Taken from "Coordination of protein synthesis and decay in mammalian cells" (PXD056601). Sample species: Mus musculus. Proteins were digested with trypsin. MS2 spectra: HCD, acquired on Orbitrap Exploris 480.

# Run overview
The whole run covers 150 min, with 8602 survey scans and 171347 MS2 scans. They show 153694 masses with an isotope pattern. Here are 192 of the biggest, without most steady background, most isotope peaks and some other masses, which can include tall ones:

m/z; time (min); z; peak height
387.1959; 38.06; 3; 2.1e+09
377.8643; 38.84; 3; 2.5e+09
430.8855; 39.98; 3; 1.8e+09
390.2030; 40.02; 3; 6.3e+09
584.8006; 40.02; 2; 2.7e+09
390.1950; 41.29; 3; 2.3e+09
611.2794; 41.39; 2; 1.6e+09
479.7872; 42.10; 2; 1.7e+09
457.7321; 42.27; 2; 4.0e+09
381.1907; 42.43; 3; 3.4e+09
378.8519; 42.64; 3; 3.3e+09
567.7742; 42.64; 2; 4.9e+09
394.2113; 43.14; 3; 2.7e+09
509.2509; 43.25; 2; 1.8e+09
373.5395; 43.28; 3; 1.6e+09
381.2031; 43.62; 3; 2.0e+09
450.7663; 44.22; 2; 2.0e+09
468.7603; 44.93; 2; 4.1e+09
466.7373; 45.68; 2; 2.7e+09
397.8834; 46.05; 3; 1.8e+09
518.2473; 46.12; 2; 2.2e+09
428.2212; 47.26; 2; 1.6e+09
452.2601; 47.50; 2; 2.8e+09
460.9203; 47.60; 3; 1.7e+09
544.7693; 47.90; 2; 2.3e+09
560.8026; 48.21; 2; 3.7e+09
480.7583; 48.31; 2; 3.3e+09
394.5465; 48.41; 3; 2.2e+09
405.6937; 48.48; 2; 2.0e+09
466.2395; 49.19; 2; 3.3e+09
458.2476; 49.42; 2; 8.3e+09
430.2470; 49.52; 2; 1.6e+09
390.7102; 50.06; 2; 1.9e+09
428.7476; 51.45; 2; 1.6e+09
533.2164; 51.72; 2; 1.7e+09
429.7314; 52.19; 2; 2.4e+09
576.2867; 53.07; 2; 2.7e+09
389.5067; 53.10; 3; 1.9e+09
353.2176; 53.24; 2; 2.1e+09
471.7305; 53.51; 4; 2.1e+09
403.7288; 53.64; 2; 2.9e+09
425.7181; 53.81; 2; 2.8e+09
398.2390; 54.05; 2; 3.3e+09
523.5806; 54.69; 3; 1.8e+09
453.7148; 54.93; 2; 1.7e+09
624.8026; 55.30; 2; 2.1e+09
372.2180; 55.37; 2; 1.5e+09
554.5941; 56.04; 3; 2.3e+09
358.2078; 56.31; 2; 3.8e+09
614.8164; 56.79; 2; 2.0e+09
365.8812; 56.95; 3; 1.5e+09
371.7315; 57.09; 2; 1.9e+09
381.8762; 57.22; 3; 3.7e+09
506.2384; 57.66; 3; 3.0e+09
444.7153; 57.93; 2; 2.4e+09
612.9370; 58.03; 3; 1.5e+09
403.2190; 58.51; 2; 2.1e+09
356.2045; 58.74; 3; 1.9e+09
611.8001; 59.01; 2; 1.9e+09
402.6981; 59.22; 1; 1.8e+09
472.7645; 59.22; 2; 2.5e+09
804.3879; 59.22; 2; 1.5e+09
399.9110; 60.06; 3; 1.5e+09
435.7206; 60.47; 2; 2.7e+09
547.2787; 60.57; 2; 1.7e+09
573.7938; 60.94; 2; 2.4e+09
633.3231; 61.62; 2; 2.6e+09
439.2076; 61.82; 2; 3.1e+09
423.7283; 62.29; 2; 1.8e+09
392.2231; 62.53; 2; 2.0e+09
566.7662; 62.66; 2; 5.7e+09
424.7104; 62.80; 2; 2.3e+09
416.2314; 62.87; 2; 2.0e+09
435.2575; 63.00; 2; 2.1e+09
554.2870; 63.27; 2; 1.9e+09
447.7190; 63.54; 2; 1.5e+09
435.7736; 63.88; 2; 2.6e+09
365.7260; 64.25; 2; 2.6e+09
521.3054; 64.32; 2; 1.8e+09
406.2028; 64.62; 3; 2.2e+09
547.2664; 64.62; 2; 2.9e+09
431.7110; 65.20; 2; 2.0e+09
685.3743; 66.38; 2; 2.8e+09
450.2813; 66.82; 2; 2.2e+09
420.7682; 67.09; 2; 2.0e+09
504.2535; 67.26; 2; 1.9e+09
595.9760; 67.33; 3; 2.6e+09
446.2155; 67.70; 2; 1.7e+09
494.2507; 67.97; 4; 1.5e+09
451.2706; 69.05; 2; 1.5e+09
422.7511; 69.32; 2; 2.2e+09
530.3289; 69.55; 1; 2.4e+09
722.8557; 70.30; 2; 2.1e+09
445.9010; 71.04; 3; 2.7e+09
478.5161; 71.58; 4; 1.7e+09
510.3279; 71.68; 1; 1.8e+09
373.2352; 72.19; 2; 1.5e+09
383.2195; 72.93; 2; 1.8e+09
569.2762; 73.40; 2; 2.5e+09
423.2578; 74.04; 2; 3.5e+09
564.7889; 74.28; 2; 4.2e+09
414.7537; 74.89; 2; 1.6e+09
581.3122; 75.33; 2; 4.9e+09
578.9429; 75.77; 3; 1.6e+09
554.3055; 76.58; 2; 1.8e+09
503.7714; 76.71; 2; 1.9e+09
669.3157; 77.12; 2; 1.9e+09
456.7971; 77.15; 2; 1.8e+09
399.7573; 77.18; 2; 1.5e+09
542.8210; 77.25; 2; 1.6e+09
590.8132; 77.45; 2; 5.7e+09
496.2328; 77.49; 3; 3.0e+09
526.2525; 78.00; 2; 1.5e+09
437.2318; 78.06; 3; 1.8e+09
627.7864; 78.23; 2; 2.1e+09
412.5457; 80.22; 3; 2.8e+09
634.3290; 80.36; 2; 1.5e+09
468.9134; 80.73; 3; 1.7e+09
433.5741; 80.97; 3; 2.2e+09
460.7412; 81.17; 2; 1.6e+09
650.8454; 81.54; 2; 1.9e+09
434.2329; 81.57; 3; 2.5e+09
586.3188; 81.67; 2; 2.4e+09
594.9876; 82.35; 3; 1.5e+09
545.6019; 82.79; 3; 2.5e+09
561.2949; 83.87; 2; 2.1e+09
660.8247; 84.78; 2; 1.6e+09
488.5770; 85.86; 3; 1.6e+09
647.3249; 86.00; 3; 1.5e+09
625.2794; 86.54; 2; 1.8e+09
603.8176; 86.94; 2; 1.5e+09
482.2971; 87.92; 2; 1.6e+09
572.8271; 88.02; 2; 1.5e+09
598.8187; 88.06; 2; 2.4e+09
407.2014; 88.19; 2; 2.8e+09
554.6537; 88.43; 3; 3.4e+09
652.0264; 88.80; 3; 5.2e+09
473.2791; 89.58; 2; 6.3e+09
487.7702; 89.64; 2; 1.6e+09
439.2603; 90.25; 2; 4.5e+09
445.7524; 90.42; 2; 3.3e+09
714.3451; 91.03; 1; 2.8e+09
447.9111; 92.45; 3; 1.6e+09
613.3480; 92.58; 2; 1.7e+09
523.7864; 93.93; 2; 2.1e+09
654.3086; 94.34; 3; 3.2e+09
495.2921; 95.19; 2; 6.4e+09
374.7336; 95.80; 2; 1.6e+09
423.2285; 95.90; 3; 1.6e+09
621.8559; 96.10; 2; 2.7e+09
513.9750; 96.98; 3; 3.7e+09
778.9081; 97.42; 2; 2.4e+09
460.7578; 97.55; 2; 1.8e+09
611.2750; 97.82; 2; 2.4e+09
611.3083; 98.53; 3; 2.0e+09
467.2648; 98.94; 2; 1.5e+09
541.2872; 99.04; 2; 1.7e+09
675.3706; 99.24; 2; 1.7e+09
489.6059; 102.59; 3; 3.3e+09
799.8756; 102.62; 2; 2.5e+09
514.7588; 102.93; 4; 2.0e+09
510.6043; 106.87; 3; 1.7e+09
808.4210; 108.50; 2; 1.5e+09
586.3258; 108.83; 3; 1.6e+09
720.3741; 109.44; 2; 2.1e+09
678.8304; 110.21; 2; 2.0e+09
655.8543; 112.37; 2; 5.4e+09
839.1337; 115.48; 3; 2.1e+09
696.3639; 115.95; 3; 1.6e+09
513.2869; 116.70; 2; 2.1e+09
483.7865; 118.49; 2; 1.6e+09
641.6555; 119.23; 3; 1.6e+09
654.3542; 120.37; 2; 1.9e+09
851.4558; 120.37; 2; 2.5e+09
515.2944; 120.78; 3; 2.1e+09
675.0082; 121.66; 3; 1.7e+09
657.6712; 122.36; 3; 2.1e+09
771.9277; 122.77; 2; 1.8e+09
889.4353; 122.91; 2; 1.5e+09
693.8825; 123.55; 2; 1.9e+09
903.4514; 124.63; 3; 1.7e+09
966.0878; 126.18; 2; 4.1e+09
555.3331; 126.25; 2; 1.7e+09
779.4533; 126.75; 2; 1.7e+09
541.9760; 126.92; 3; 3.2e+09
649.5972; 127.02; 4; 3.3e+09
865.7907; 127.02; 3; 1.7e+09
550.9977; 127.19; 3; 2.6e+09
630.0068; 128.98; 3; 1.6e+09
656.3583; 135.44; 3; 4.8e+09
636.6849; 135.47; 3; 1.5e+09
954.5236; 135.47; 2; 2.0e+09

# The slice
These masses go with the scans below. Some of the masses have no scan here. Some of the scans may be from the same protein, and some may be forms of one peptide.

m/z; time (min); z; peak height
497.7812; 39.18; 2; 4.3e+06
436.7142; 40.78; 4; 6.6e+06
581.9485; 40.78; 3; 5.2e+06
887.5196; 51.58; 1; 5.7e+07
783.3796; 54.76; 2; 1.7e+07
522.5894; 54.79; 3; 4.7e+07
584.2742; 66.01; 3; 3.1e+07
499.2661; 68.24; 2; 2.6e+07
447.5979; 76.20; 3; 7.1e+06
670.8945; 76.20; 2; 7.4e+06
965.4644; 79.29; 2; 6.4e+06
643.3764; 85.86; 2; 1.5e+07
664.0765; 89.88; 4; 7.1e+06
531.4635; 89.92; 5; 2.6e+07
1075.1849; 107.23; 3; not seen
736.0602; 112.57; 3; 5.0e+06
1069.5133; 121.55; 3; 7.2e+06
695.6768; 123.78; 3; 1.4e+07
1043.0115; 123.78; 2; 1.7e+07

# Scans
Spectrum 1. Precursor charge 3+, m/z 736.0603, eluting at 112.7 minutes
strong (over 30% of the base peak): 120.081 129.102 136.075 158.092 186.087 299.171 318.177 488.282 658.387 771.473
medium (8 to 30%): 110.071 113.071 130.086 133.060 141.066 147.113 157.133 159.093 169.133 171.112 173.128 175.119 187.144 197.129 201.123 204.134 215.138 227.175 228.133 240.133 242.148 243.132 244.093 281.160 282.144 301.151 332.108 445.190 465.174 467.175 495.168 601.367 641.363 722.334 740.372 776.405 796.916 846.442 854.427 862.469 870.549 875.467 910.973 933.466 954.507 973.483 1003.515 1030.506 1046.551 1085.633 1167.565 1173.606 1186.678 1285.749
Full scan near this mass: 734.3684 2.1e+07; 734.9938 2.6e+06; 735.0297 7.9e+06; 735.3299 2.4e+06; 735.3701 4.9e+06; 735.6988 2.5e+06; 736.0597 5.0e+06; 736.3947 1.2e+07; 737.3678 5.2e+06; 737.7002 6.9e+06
Likeliest peptide: NAITDDYKVTSQVLGLGINGK (secure)
Protein: MAP kinase-activated protein kinase 2 (Mapkapk2, P49138)
Annotation: {"186.087": "b2", "158.092": "a2", "658.387": "y7", "129.102": "y1-H2O", "299.171": "b3", "136.075": "immonium Y", "771.473": "y8", "488.282": "y5", "318.177": "y3", "332.108": "int(TDD)", "1186.678": "y12", "147.113": "y1", "204.134": "y2", "1285.749": "y13", "173.128": "int(VT-CO)", "215.138": "int(IT)", "201.123": "int(VT)", "601.367": "y6", "301.151": "y3-NH3", "1085.633": "y11", "187.144": "int(IT-CO)", "130.086": "y1-NH3", "228.133": "int(QV)", "197.129": "int(IT-H2O)", "282.144": "b3-NH3", "954.507": "y18^2", "281.160": "b3-H2O", "445.190": "int(ITDD)", "171.112": "int(LG)", "495.168": "int(TDDY)", "641.363": "y7-NH3"}

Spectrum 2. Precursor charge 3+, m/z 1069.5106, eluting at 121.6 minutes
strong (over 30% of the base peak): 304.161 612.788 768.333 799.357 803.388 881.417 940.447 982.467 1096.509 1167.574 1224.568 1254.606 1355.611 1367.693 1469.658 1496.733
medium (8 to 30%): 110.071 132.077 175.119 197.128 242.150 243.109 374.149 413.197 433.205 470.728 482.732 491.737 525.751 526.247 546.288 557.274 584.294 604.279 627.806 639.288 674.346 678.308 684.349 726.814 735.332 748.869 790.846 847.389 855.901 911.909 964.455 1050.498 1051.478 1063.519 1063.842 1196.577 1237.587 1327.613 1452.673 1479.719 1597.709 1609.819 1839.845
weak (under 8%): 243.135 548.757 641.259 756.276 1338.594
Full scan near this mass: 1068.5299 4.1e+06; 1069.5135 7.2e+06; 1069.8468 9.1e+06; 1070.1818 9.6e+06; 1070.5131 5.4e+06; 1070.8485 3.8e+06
Likeliest peptide: C(pyrocam)LRPEELTNQMNQIEISVQHEQLEER (favoured)
Protein: Histone acetyltransferase type B catalytic subunit (Hat1, Q8BY71), if the peptide is right
Annotation: {"1254.606": "y10", "940.447": "y7", "799.357": "b13^2", "1224.568": "b10", "1496.733": "y12", "881.417": "b7", "982.467": "b8", "803.388": "y6", "1367.693": "y11", "1355.611": "b11", "1096.509": "b9", "768.333": "b6", "304.161": "y2", "612.788": "b10^2", "1167.574": "y9", "1469.658": "b12", "243.109": "int(NQ)", "175.119": "y1", "1063.842": "prec-NH3^3", "674.346": "y5", "627.806": "y10^2", "684.349": "y11^2", "470.728": "y7^2", "413.197": "b3", "1597.709": "b13", "1051.478": "y8-NH3", "110.071": "immonium H", "790.846": "b13-NH3^2", "855.901": "b14^2", "1609.819": "y13", "526.247": "y8-NH3^2", "639.288": "b5", "433.205": "y3", "546.288": "y4", "374.149": "int(NQM)", "525.751": "y8-H2O^2", "1196.577": "a10", "1327.613": "a11", "678.308": "b11^2", "748.869": "y12^2", "735.332": "b12^2", "964.455": "b8-H2O", "847.389": "b14-NH3^2", "1479.719": "y12-NH3", "726.814": "b12-NH3^2", "604.279": "b10-NH3^2", "1839.845": "b15", "1050.498": "y8-H2O", "1237.587": "y10-NH3", "491.737": "b8^2", "584.294": "y9^2", "482.732": "b8-H2O^2", "911.909": "b15-NH3^2", "242.150": "int(QI)", "548.757": "b9^2", "243.135": "int(EL)"}

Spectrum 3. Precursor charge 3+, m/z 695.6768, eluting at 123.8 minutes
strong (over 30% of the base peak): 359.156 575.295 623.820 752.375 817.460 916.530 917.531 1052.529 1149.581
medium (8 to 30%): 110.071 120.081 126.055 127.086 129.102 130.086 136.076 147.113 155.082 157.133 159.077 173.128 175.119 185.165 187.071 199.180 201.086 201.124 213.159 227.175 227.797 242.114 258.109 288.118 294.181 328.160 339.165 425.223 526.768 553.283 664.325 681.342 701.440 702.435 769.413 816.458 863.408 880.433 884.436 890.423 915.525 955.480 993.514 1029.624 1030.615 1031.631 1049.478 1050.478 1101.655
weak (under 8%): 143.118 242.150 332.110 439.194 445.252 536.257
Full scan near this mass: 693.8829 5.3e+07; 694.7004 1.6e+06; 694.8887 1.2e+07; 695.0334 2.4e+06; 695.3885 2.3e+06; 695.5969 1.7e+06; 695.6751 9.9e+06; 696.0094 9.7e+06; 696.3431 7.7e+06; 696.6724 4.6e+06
Likeliest peptide: LLQGFSEDMAIQAQQMFK (secure)
Protein: Histone acetyltransferase type B catalytic subunit (Hat1, Q8BY71)
Annotation: {"752.375": "y6", "120.081": "immonium F", "199.180": "a2", "880.433": "y7", "227.175": "b2", "129.102": "y1-H2O", "890.423": "b8", "863.408": "y7-NH3", "147.113": "y1", "294.181": "y2", "993.514": "y8", "681.342": "y5", "328.160": "int(QAQ)", "553.283": "y4", "130.086": "y1-NH3", "425.223": "y3", "536.257": "y4-NH3", "332.110": "int(SED)"}

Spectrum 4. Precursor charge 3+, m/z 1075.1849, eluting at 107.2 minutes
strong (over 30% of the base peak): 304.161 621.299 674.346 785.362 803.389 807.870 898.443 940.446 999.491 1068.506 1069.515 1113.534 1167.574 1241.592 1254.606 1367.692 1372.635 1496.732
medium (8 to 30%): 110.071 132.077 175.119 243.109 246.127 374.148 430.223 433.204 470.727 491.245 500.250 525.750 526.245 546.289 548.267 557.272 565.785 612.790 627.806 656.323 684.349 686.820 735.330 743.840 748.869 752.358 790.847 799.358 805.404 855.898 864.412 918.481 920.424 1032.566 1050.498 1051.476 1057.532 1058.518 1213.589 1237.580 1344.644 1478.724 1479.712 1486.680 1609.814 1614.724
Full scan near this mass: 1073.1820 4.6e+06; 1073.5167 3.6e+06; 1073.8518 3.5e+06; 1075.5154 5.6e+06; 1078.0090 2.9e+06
Likeliest peptide: C(cam)LRPEELTNQMNQIEISVQHEQLEER (secure)
Protein: Histone acetyltransferase type B catalytic subunit (Hat1, Q8BY71)
Annotation: {"1254.606": "y10", "1496.732": "y12", "940.446": "y7", "807.870": "b13^2", "1069.515": "prec-NH3^3", "1068.506": "y8", "621.299": "b10^2", "1367.692": "y11", "803.389": "y6", "1241.592": "b10", "999.491": "b8", "898.443": "b7", "1113.534": "b9", "1167.574": "y9", "1372.635": "b11", "785.362": "b6", "304.161": "y2", "674.346": "y5", "430.223": "b3", "243.109": "int(NQ)", "799.358": "b13-NH3^2", "470.727": "y7^2", "175.119": "y1", "627.806": "y10^2", "1609.814": "y13", "684.349": "y11^2", "1486.680": "b12", "686.820": "b11^2", "743.840": "b12^2", "864.412": "b14^2", "612.790": "b10-NH3^2", "546.289": "y4", "526.245": "y8-NH3^2", "656.323": "b5", "557.272": "b9^2", "433.204": "y3", "374.148": "int(NQM)", "1051.476": "y8-NH3", "855.898": "b14-NH3^2", "110.071": "immonium H", "735.330": "b12-NH3^2", "748.869": "y12^2", "805.404": "y13^2", "525.750": "y8-H2O^2", "548.267": "b9-H2O^2", "1614.724": "b13", "1479.712": "y12-NH3", "500.250": "b8^2", "1213.589": "a10", "1478.724": "y12-H2O", "920.424": "b15-NH3^2", "1344.644": "a11", "1237.580": "y10-NH3", "491.245": "b8-H2O^2", "1050.498": "y8-H2O", "246.127": "a2"}

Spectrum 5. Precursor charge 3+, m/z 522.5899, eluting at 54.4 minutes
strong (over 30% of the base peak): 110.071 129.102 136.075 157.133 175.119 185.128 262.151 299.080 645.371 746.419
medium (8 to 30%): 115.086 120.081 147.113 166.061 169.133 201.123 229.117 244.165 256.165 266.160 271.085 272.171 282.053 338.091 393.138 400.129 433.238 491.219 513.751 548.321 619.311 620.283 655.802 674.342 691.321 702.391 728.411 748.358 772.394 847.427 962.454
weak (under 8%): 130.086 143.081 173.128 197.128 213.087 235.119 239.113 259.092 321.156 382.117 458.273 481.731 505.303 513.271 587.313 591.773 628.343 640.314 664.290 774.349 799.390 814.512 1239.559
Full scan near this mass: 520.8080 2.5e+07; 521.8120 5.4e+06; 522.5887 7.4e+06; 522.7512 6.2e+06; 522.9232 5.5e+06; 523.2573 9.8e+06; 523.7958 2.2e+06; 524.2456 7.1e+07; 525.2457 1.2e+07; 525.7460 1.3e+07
Likeliest peptide: ALAAGGYDVEKNN(deam)SR (probable) / ALAAGGYDVEKN(deam)NSR (outside chance)
These differ only in where the modification sits.
Protein: Histone H1.5 (H1-5, P43276)
Annotation under the best match: {"157.133": "a2", "262.151": "y2", "185.128": "b2", "136.075": "immonium Y", "175.119": "y1", "620.283": "y11^2", "748.358": "y6", "962.454": "y8", "619.311": "y5", "847.427": "y7", "655.802": "y12^2", "691.321": "y13^2", "491.219": "y4", "393.138": "int(GGYD)", "256.165": "b3", "591.773": "y10^2", "1239.559": "y11", "481.731": "y8^2"}

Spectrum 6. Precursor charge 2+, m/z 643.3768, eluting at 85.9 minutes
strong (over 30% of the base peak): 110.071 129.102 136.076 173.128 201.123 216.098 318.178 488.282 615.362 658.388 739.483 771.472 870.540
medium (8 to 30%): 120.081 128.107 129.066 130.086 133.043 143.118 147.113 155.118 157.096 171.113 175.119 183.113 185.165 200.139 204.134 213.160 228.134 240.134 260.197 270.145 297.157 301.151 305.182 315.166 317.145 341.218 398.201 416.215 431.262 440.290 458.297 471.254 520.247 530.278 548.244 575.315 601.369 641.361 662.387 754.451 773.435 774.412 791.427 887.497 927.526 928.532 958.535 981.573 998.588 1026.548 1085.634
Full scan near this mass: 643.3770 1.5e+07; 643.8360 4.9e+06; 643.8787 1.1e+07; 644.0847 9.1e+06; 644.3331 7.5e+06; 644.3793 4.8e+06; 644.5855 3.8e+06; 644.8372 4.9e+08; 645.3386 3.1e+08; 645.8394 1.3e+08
Compared with scan 1, this peptide measures about 920.42 Da lighter. Shared peaks include scan 1's y1, y2, y3, y5, y6, y7, y8 and y11.
Likeliest peptide: VTSQVLGLGINGK (secure)
Protein: MAP kinase-activated protein kinase 2 (Mapkapk2, P49138)
Annotation: {"658.388": "y7", "771.472": "y8", "129.102": "y1-H2O", "488.282": "y5", "318.178": "y3", "216.098": "int(SQ)", "173.128": "a2", "201.123": "b2", "870.540": "y9", "228.134": "int(QV)", "416.215": "b4", "183.113": "b2-H2O", "147.113": "y1", "315.166": "int(SQV)", "1085.634": "y11", "204.134": "y2", "601.369": "y6", "301.151": "y3-NH3", "270.145": "b3-H2O", "317.145": "int(TSQ)", "143.118": "int(LG-CO)", "130.086": "y1-NH3", "341.218": "int(QVL)", "641.361": "y7-NH3", "398.201": "b4-H2O", "185.165": "int(VL-CO)", "754.451": "y8-NH3", "431.262": "y4", "171.113": "int(LG)", "471.254": "y5-NH3", "200.139": "int(QV-CO)", "213.160": "int(VL)", "297.157": "int(SQV-H2O)", "981.573": "y10-NH3"}

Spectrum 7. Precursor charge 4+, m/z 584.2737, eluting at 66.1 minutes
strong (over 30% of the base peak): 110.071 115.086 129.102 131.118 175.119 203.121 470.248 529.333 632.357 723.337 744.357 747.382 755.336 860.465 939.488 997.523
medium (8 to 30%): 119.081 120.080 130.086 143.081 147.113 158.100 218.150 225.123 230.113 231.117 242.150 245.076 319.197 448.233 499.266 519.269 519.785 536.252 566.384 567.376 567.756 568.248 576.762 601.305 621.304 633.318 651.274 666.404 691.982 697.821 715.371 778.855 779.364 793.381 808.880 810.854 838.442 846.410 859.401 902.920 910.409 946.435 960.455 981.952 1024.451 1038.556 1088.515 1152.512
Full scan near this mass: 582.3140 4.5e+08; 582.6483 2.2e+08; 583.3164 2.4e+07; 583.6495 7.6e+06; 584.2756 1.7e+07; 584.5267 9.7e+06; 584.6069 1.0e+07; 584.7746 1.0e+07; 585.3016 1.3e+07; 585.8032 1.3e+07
Likeliest peptide: AATQASSTESC(cam)DKHLDLALC(cam)R (secure)
Protein: Lamina-associated polypeptide 2, isoforms alpha/zeta (Tmpo, Q61033)
Annotation: {"747.382": "y6", "115.086": "a2", "744.357": "y12^2", "110.071": "immonium H", "632.357": "y5", "860.465": "y7", "997.523": "y8", "175.119": "y1", "143.081": "b2", "519.269": "y4", "568.248": "b16^3", "946.435": "y16^2", "859.401": "y14^2", "448.233": "y3", "808.880": "y13^2", "499.266": "y8^2", "981.952": "y17^2", "902.920": "y15^2"}
Probably mixed in: LQDEIQNMKEEM(ox)AR (3+, m/z 584.27): b2 242.150, y5 651.274, y7 910.409, y8 1024.451, y9 1152.512

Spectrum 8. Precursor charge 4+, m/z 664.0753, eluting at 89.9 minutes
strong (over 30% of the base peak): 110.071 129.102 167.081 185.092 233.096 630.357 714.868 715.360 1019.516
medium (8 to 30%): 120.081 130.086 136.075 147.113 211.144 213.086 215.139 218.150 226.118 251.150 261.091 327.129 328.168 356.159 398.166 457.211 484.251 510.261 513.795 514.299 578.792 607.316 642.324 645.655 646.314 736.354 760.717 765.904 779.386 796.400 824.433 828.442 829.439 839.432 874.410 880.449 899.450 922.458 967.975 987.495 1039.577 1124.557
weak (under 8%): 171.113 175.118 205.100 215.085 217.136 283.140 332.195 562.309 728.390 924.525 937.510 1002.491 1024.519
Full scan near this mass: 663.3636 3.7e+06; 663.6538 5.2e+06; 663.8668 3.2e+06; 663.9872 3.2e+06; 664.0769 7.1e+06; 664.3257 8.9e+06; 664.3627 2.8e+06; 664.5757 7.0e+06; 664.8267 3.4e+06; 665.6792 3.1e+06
Likeliest peptide: EMITMLHYDLLHHPYEPSGNKK (probable)
Protein: Cell division cycle 5-like protein (Cdc5l, Q6A068)
Annotation: {"110.071": "immonium H", "1019.516": "y9", "129.102": "y1-H2O", "630.357": "y6", "233.096": "a2", "136.075": "immonium Y", "147.113": "y1", "899.450": "y15^2", "130.086": "y1-NH3", "760.717": "y19^3", "510.261": "y9^2", "261.091": "b2", "967.975": "y16^2", "645.655": "y16^3", "457.211": "b4-H2O", "578.792": "y10^2", "484.251": "int(PSGNK)", "922.458": "y8", "356.159": "b3-H2O", "1024.519": "y17^2", "1002.491": "y9-NH3"}
Probably mixed in: DPNAYPQEHLYVMVNAK (3+, m/z 663.65): b2 213.086, y2 218.150, b3 327.129, y3 332.195, b4 398.166, y7 824.433

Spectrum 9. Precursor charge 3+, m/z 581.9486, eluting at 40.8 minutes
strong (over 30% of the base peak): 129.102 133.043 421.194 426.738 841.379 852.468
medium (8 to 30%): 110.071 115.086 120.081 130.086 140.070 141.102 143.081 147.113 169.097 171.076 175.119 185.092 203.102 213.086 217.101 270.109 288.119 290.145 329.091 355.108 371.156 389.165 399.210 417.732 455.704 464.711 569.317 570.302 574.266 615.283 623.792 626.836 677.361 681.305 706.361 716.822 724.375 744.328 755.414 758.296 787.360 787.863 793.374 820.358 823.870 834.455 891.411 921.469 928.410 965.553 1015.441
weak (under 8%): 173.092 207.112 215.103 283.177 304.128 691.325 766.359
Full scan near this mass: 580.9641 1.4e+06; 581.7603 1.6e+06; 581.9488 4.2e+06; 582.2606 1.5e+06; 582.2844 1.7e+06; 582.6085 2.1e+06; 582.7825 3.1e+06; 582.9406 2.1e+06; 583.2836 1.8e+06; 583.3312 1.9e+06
Likeliest peptide: ETC(cam)TDTALPGKGQTHK (secure)
Protein: Lamina-associated polypeptide 2, isoforms alpha/zeta (Tmpo, Q61033)
Annotation: {"852.468": "y8", "426.738": "y8^2", "129.102": "y1-H2O", "133.043": "immonium C(cam)", "110.071": "immonium H", "270.109": "int(DTA-H2O)", "834.455": "y8-H2O", "570.302": "y5", "755.414": "y7", "147.113": "y1", "569.317": "y11^2", "213.086": "b2-H2O", "677.361": "y13^2", "389.165": "int(TDTA)", "288.119": "int(DTA)", "965.553": "y9", "417.732": "y8-H2O^2", "626.836": "y12^2", "130.086": "y1-NH3", "203.102": "a2", "283.177": "int(PGK)"}

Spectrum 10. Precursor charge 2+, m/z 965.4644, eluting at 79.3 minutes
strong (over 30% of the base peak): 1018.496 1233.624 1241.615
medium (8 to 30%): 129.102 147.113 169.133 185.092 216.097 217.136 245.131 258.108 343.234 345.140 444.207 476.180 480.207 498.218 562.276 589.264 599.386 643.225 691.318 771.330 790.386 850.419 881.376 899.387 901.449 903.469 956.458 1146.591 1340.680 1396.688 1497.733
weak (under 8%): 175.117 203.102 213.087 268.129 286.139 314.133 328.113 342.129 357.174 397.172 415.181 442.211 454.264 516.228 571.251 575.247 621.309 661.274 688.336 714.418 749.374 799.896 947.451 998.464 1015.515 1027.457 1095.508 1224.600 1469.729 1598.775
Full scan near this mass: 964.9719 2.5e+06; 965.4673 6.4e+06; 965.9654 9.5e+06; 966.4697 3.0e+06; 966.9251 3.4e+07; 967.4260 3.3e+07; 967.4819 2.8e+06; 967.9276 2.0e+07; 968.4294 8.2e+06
Likeliest peptide: ETTTTYSKDIVENIC(cam)R (secure)
Protein: Lamina-associated polypeptide 2, isoforms alpha/zeta (Tmpo, Q61033)
Annotation: {"1233.624": "y10", "1018.496": "y8", "1396.688": "y11", "1146.591": "y9", "903.469": "y7", "790.386": "y6", "956.458": "prec-H2O^2", "1497.733": "y12", "691.318": "y5", "562.276": "y4", "850.419": "y14^2", "415.181": "b4-H2O", "516.228": "b5-H2O", "314.133": "b3-H2O", "799.896": "y13^2", "357.174": "int(ENI)", "175.117": "y1", "203.102": "a2", "213.087": "b2-H2O", "1598.775": "y13", "1027.457": "b9", "749.374": "y12^2"}

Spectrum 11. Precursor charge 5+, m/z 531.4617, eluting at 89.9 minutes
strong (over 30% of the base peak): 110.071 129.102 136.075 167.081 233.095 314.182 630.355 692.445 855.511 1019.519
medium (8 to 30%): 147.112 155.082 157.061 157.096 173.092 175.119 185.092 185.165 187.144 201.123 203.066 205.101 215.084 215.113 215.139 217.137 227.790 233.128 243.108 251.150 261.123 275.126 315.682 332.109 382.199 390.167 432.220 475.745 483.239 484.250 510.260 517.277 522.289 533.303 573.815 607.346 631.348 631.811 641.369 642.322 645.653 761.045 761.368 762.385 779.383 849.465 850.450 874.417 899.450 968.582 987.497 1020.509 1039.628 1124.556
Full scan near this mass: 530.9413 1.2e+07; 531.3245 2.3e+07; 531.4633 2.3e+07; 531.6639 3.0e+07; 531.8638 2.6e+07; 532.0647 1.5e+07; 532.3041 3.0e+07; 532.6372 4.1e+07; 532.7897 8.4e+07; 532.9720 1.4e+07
The same neutral mass as scan 8, at another charge and at about the same time. Shared peaks include that scan's y1, y6, y9, y9^2, y15^2 and y16^3.
Likeliest peptide: EMITMLHYDLLHHPYEPSGNKK (probable)
Protein: Cell division cycle 5-like protein (Cdc5l, Q6A068)
Annotation: {"110.071": "immonium H", "630.355": "y6", "129.102": "y1-H2O", "233.095": "a2", "1019.519": "y9", "136.075": "immonium Y", "147.112": "y1", "533.303": "y5", "315.682": "y6^2", "510.260": "y9^2", "645.653": "y16^3", "899.450": "y15^2", "484.250": "int(PSGNK)", "390.167": "int(PYE)", "483.239": "int(TMLH)"}

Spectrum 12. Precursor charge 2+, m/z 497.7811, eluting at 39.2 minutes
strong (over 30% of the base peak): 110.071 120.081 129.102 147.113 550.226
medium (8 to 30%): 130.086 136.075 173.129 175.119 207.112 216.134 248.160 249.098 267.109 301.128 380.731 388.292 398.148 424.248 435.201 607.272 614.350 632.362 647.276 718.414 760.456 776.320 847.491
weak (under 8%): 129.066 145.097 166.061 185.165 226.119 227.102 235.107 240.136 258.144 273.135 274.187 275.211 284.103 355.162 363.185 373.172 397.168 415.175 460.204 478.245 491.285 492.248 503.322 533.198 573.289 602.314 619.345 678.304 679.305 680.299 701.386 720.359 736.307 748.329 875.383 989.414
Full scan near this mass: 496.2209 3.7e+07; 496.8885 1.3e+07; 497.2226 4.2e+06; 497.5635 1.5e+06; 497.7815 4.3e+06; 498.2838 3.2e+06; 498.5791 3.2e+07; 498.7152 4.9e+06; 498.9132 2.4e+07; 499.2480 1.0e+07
Likeliest peptide: FSKEDLKK (secure)
Protein: Cell division cycle 5-like protein (Cdc5l, Q6A068)
Annotation: {"129.102": "y1-H2O", "120.081": "immonium F", "147.113": "y1", "130.086": "y1-NH3", "847.491": "y7", "632.362": "y5", "760.456": "y6", "207.112": "a2", "424.248": "y7^2", "607.272": "b5", "614.350": "y5-H2O", "388.292": "y3", "380.731": "y6^2", "720.359": "b6", "373.172": "int(KED)", "275.211": "y2", "460.204": "int(SKED)", "492.248": "b4", "355.162": "int(KED-H2O)", "503.322": "y4", "235.107": "b2"}
Probably mixed in: RYDDPEVQKDTK (3+, m/z 498.58): y2 248.160, y3 363.185, b3 435.201, y4 491.285, b4 550.226, y5 619.345, b5 647.276, y6 718.414, b6 776.320

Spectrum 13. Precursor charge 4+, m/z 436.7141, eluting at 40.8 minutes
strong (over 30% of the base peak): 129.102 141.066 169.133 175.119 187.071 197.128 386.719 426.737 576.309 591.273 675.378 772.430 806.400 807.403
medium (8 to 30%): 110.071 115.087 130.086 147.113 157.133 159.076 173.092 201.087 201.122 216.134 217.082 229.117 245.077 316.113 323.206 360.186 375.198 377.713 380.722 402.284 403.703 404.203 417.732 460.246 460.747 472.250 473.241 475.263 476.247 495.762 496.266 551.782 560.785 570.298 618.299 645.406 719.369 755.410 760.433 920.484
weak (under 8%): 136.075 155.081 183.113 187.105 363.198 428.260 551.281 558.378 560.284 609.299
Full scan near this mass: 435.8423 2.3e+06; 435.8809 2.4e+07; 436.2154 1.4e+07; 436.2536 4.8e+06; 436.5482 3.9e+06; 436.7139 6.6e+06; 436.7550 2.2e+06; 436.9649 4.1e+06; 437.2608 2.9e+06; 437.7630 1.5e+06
The same neutral mass as scan 9, in a different charge state and at about the same time. The peaks in common include scan 9's y1, y5, y7 and y8^2.
Likeliest peptide: ETC(cam)TDTALPGKGQTHK (probable)
Protein: Lamina-associated polypeptide 2, isoforms alpha/zeta (Tmpo, Q61033)
Annotation: {"129.102": "y1-H2O", "426.737": "y8^2", "110.071": "immonium H", "755.410": "y7", "417.732": "y8-H2O^2", "147.113": "y1", "570.298": "y5", "130.086": "y1-NH3"}
Probably mixed in: VPVTQATR (2+, m/z 436.25): y1 175.119, b2 197.128, y4 475.263, y5 576.309, y6 675.378, y7 772.430

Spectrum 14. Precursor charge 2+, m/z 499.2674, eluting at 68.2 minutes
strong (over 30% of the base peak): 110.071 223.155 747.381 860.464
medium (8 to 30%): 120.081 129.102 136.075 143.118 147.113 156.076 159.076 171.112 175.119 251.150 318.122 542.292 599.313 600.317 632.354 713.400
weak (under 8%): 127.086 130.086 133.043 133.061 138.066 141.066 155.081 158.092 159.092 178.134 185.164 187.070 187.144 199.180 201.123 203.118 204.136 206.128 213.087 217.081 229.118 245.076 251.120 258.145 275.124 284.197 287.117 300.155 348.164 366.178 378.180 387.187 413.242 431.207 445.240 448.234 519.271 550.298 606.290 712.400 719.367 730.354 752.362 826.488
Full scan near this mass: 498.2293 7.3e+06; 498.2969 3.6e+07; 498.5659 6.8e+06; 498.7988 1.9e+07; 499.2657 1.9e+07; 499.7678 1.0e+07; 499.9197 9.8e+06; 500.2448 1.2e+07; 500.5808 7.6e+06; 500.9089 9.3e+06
Compared with scan 7, this peptide measures about 1336.55 Da lighter. Shared peaks include scan 7's y1, y3, y4, y5, y6 and y7.
Likeliest peptide: HLDLALC(cam)R (secure)
Protein: Lamina-associated polypeptide 2, isoforms alpha/zeta (Tmpo, Q61033)
Annotation: {"110.071": "immonium H", "747.381": "y6", "223.155": "a2", "860.464": "y7", "632.354": "y5", "251.150": "b2", "175.119": "y1", "318.122": "y2-NH3", "519.271": "y4", "300.155": "int(DLA)", "348.164": "b3-H2O", "366.178": "b3", "431.207": "y3-NH3", "229.118": "int(LD)", "201.123": "int(LD-CO)", "550.298": "b5", "730.354": "y6-NH3", "448.234": "y3", "133.043": "immonium C(cam)", "158.092": "y1-NH3", "413.242": "int(LDLA)"}
Probably mixed in: AVILGPPGSGK (2+, m/z 498.30): y1 147.113, b2 171.112, y2 204.136, b3 284.197, y5 445.240, y6 542.292, y7 599.313, y8 712.400

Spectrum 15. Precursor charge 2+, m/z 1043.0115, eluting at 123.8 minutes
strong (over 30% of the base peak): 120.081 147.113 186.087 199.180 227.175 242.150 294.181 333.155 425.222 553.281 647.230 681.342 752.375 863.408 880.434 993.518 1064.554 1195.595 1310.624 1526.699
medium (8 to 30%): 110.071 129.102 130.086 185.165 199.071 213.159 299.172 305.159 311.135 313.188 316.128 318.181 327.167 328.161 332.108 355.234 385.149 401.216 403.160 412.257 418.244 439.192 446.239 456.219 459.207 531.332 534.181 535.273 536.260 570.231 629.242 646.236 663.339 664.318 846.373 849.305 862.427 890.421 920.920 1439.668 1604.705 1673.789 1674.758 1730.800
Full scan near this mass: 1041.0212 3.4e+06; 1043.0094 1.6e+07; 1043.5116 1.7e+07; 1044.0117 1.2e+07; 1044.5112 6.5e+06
The same neutral mass as scan 3, in a different charge state and at about the same time. The peaks in common include that scan's y1, y2, y3, y4, y5, y6, y7 and y8.
Likeliest peptide: LLQGFSEDMAIQAQQMFK (secure)
Protein: Histone acetyltransferase type B catalytic subunit (Hat1, Q8BY71)
Annotation: {"880.434": "y7", "199.180": "a2", "752.375": "y6", "993.518": "y8", "1064.554": "y9", "863.408": "y7-NH3", "1526.699": "y13", "120.081": "immonium F", "553.281": "y4", "227.175": "b2", "681.342": "y5", "1310.624": "y11", "333.155": "int(QGF)", "425.222": "y3", "1195.595": "y10", "186.087": "int(QG)", "294.181": "y2", "242.150": "int(LQ)", "147.113": "y1", "328.161": "int(QAQ)", "664.318": "y5-NH3", "299.172": "int(LQG)", "129.102": "y1-H2O", "536.260": "y4-NH3", "1439.668": "y12", "355.234": "b3", "1730.800": "y15", "412.257": "b4", "332.108": "int(SED)", "446.239": "int(LQGF)", "535.273": "y4-H2O", "862.427": "a8", "456.219": "int(QAQQ)", "130.086": "y1-NH3", "920.920": "y16-H2O^2", "890.421": "b8", "313.188": "int(AIQ)"}

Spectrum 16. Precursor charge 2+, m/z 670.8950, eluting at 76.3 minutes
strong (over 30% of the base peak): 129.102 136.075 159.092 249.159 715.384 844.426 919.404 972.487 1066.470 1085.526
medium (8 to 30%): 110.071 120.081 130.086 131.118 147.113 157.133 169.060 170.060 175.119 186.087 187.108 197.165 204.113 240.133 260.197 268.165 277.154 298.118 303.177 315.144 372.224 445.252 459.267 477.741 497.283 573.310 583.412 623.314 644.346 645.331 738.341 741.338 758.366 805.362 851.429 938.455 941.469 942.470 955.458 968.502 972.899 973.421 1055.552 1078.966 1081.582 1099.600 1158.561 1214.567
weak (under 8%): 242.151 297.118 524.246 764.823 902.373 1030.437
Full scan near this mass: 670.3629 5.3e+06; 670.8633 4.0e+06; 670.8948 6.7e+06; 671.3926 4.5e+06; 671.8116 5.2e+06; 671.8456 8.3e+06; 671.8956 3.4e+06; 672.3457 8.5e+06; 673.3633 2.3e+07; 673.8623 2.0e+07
Likeliest peptide: KIEDASNPLLLK (probable)
Protein: MAP kinase-activated protein kinase 2 (Mapkapk2, P49138)
Annotation: {"129.102": "y1-H2O", "758.366": "b7", "147.113": "y1", "1099.600": "y10", "260.197": "y2", "1081.582": "b10", "130.086": "y1-NH3", "968.502": "b9", "583.412": "y5", "741.338": "b7-NH3"}
Probably mixed in: KEFSIDVGYER (2+, m/z 671.84): y1 175.119, y4 524.246, y5 623.314, y6 738.341, y7 851.429, y8 938.455, y9 1085.526, y10 1214.567

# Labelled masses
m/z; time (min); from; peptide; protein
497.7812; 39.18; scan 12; FSKEDLKK; Cdc5l
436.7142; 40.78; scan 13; ETC(cam)TDTALPGKGQTHK; Tmpo
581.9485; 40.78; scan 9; ETC(cam)TDTALPGKGQTHK; Tmpo
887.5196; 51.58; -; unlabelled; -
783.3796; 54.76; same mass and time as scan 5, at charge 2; ALAAGGYDVEKNN(deam)SR (site uncertain); H1-5
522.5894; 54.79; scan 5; ALAAGGYDVEKNN(deam)SR (site uncertain); H1-5
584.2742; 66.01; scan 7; AATQASSTESC(cam)DKHLDLALC(cam)R; Tmpo
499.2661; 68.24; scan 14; HLDLALC(cam)R; Tmpo
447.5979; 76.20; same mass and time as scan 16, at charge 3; KIEDASNPLLLK; Mapkapk2
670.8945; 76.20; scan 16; KIEDASNPLLLK; Mapkapk2
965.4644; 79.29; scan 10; ETTTTYSKDIVENIC(cam)R; Tmpo
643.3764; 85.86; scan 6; VTSQVLGLGINGK; Mapkapk2
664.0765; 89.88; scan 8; EMITMLHYDLLHHPYEPSGNKK; Cdc5l
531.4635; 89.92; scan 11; EMITMLHYDLLHHPYEPSGNKK; Cdc5l
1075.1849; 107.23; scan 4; C(cam)LRPEELTNQMNQIEISVQHEQLEER; Hat1
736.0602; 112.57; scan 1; NAITDDYKVTSQVLGLGINGK; Mapkapk2
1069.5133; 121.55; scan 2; C(pyrocam)LRPEELTNQMNQIEISVQHEQLEER (uncertain); Hat1, if the peptide is right
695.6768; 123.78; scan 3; LLQGFSEDMAIQAQQMFK; Hat1
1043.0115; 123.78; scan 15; LLQGFSEDMAIQAQQMFK; Hat1

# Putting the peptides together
- Scans 1, 6 and 16: 3 peptides of MAP kinase-activated protein kinase 2 (Mapkapk2, P49138). These scans cover residues 43-63 and 360-371 of its 386 residues.
- Scans 3, 4 and 15: 2 peptides of Histone acetyltransferase type B catalytic subunit (Hat1, Q8BY71). These scans cover residues 302-319 and 373-398 of its 416 residues. Scan 2 may belong here too.
- Scans 7, 9, 10, 13 and 14: 4 peptides of Lamina-associated polypeptide 2, isoforms alpha/zeta (Tmpo, Q61033). These scans cover residues 252-267, 314-329 and 550-570 of its 693 residues.
- Scans 8, 11 and 12: 2 peptides of Cell division cycle 5-like protein (Cdc5l, Q6A068). These scans cover residues 578-599 and 624-631 of its 802 residues.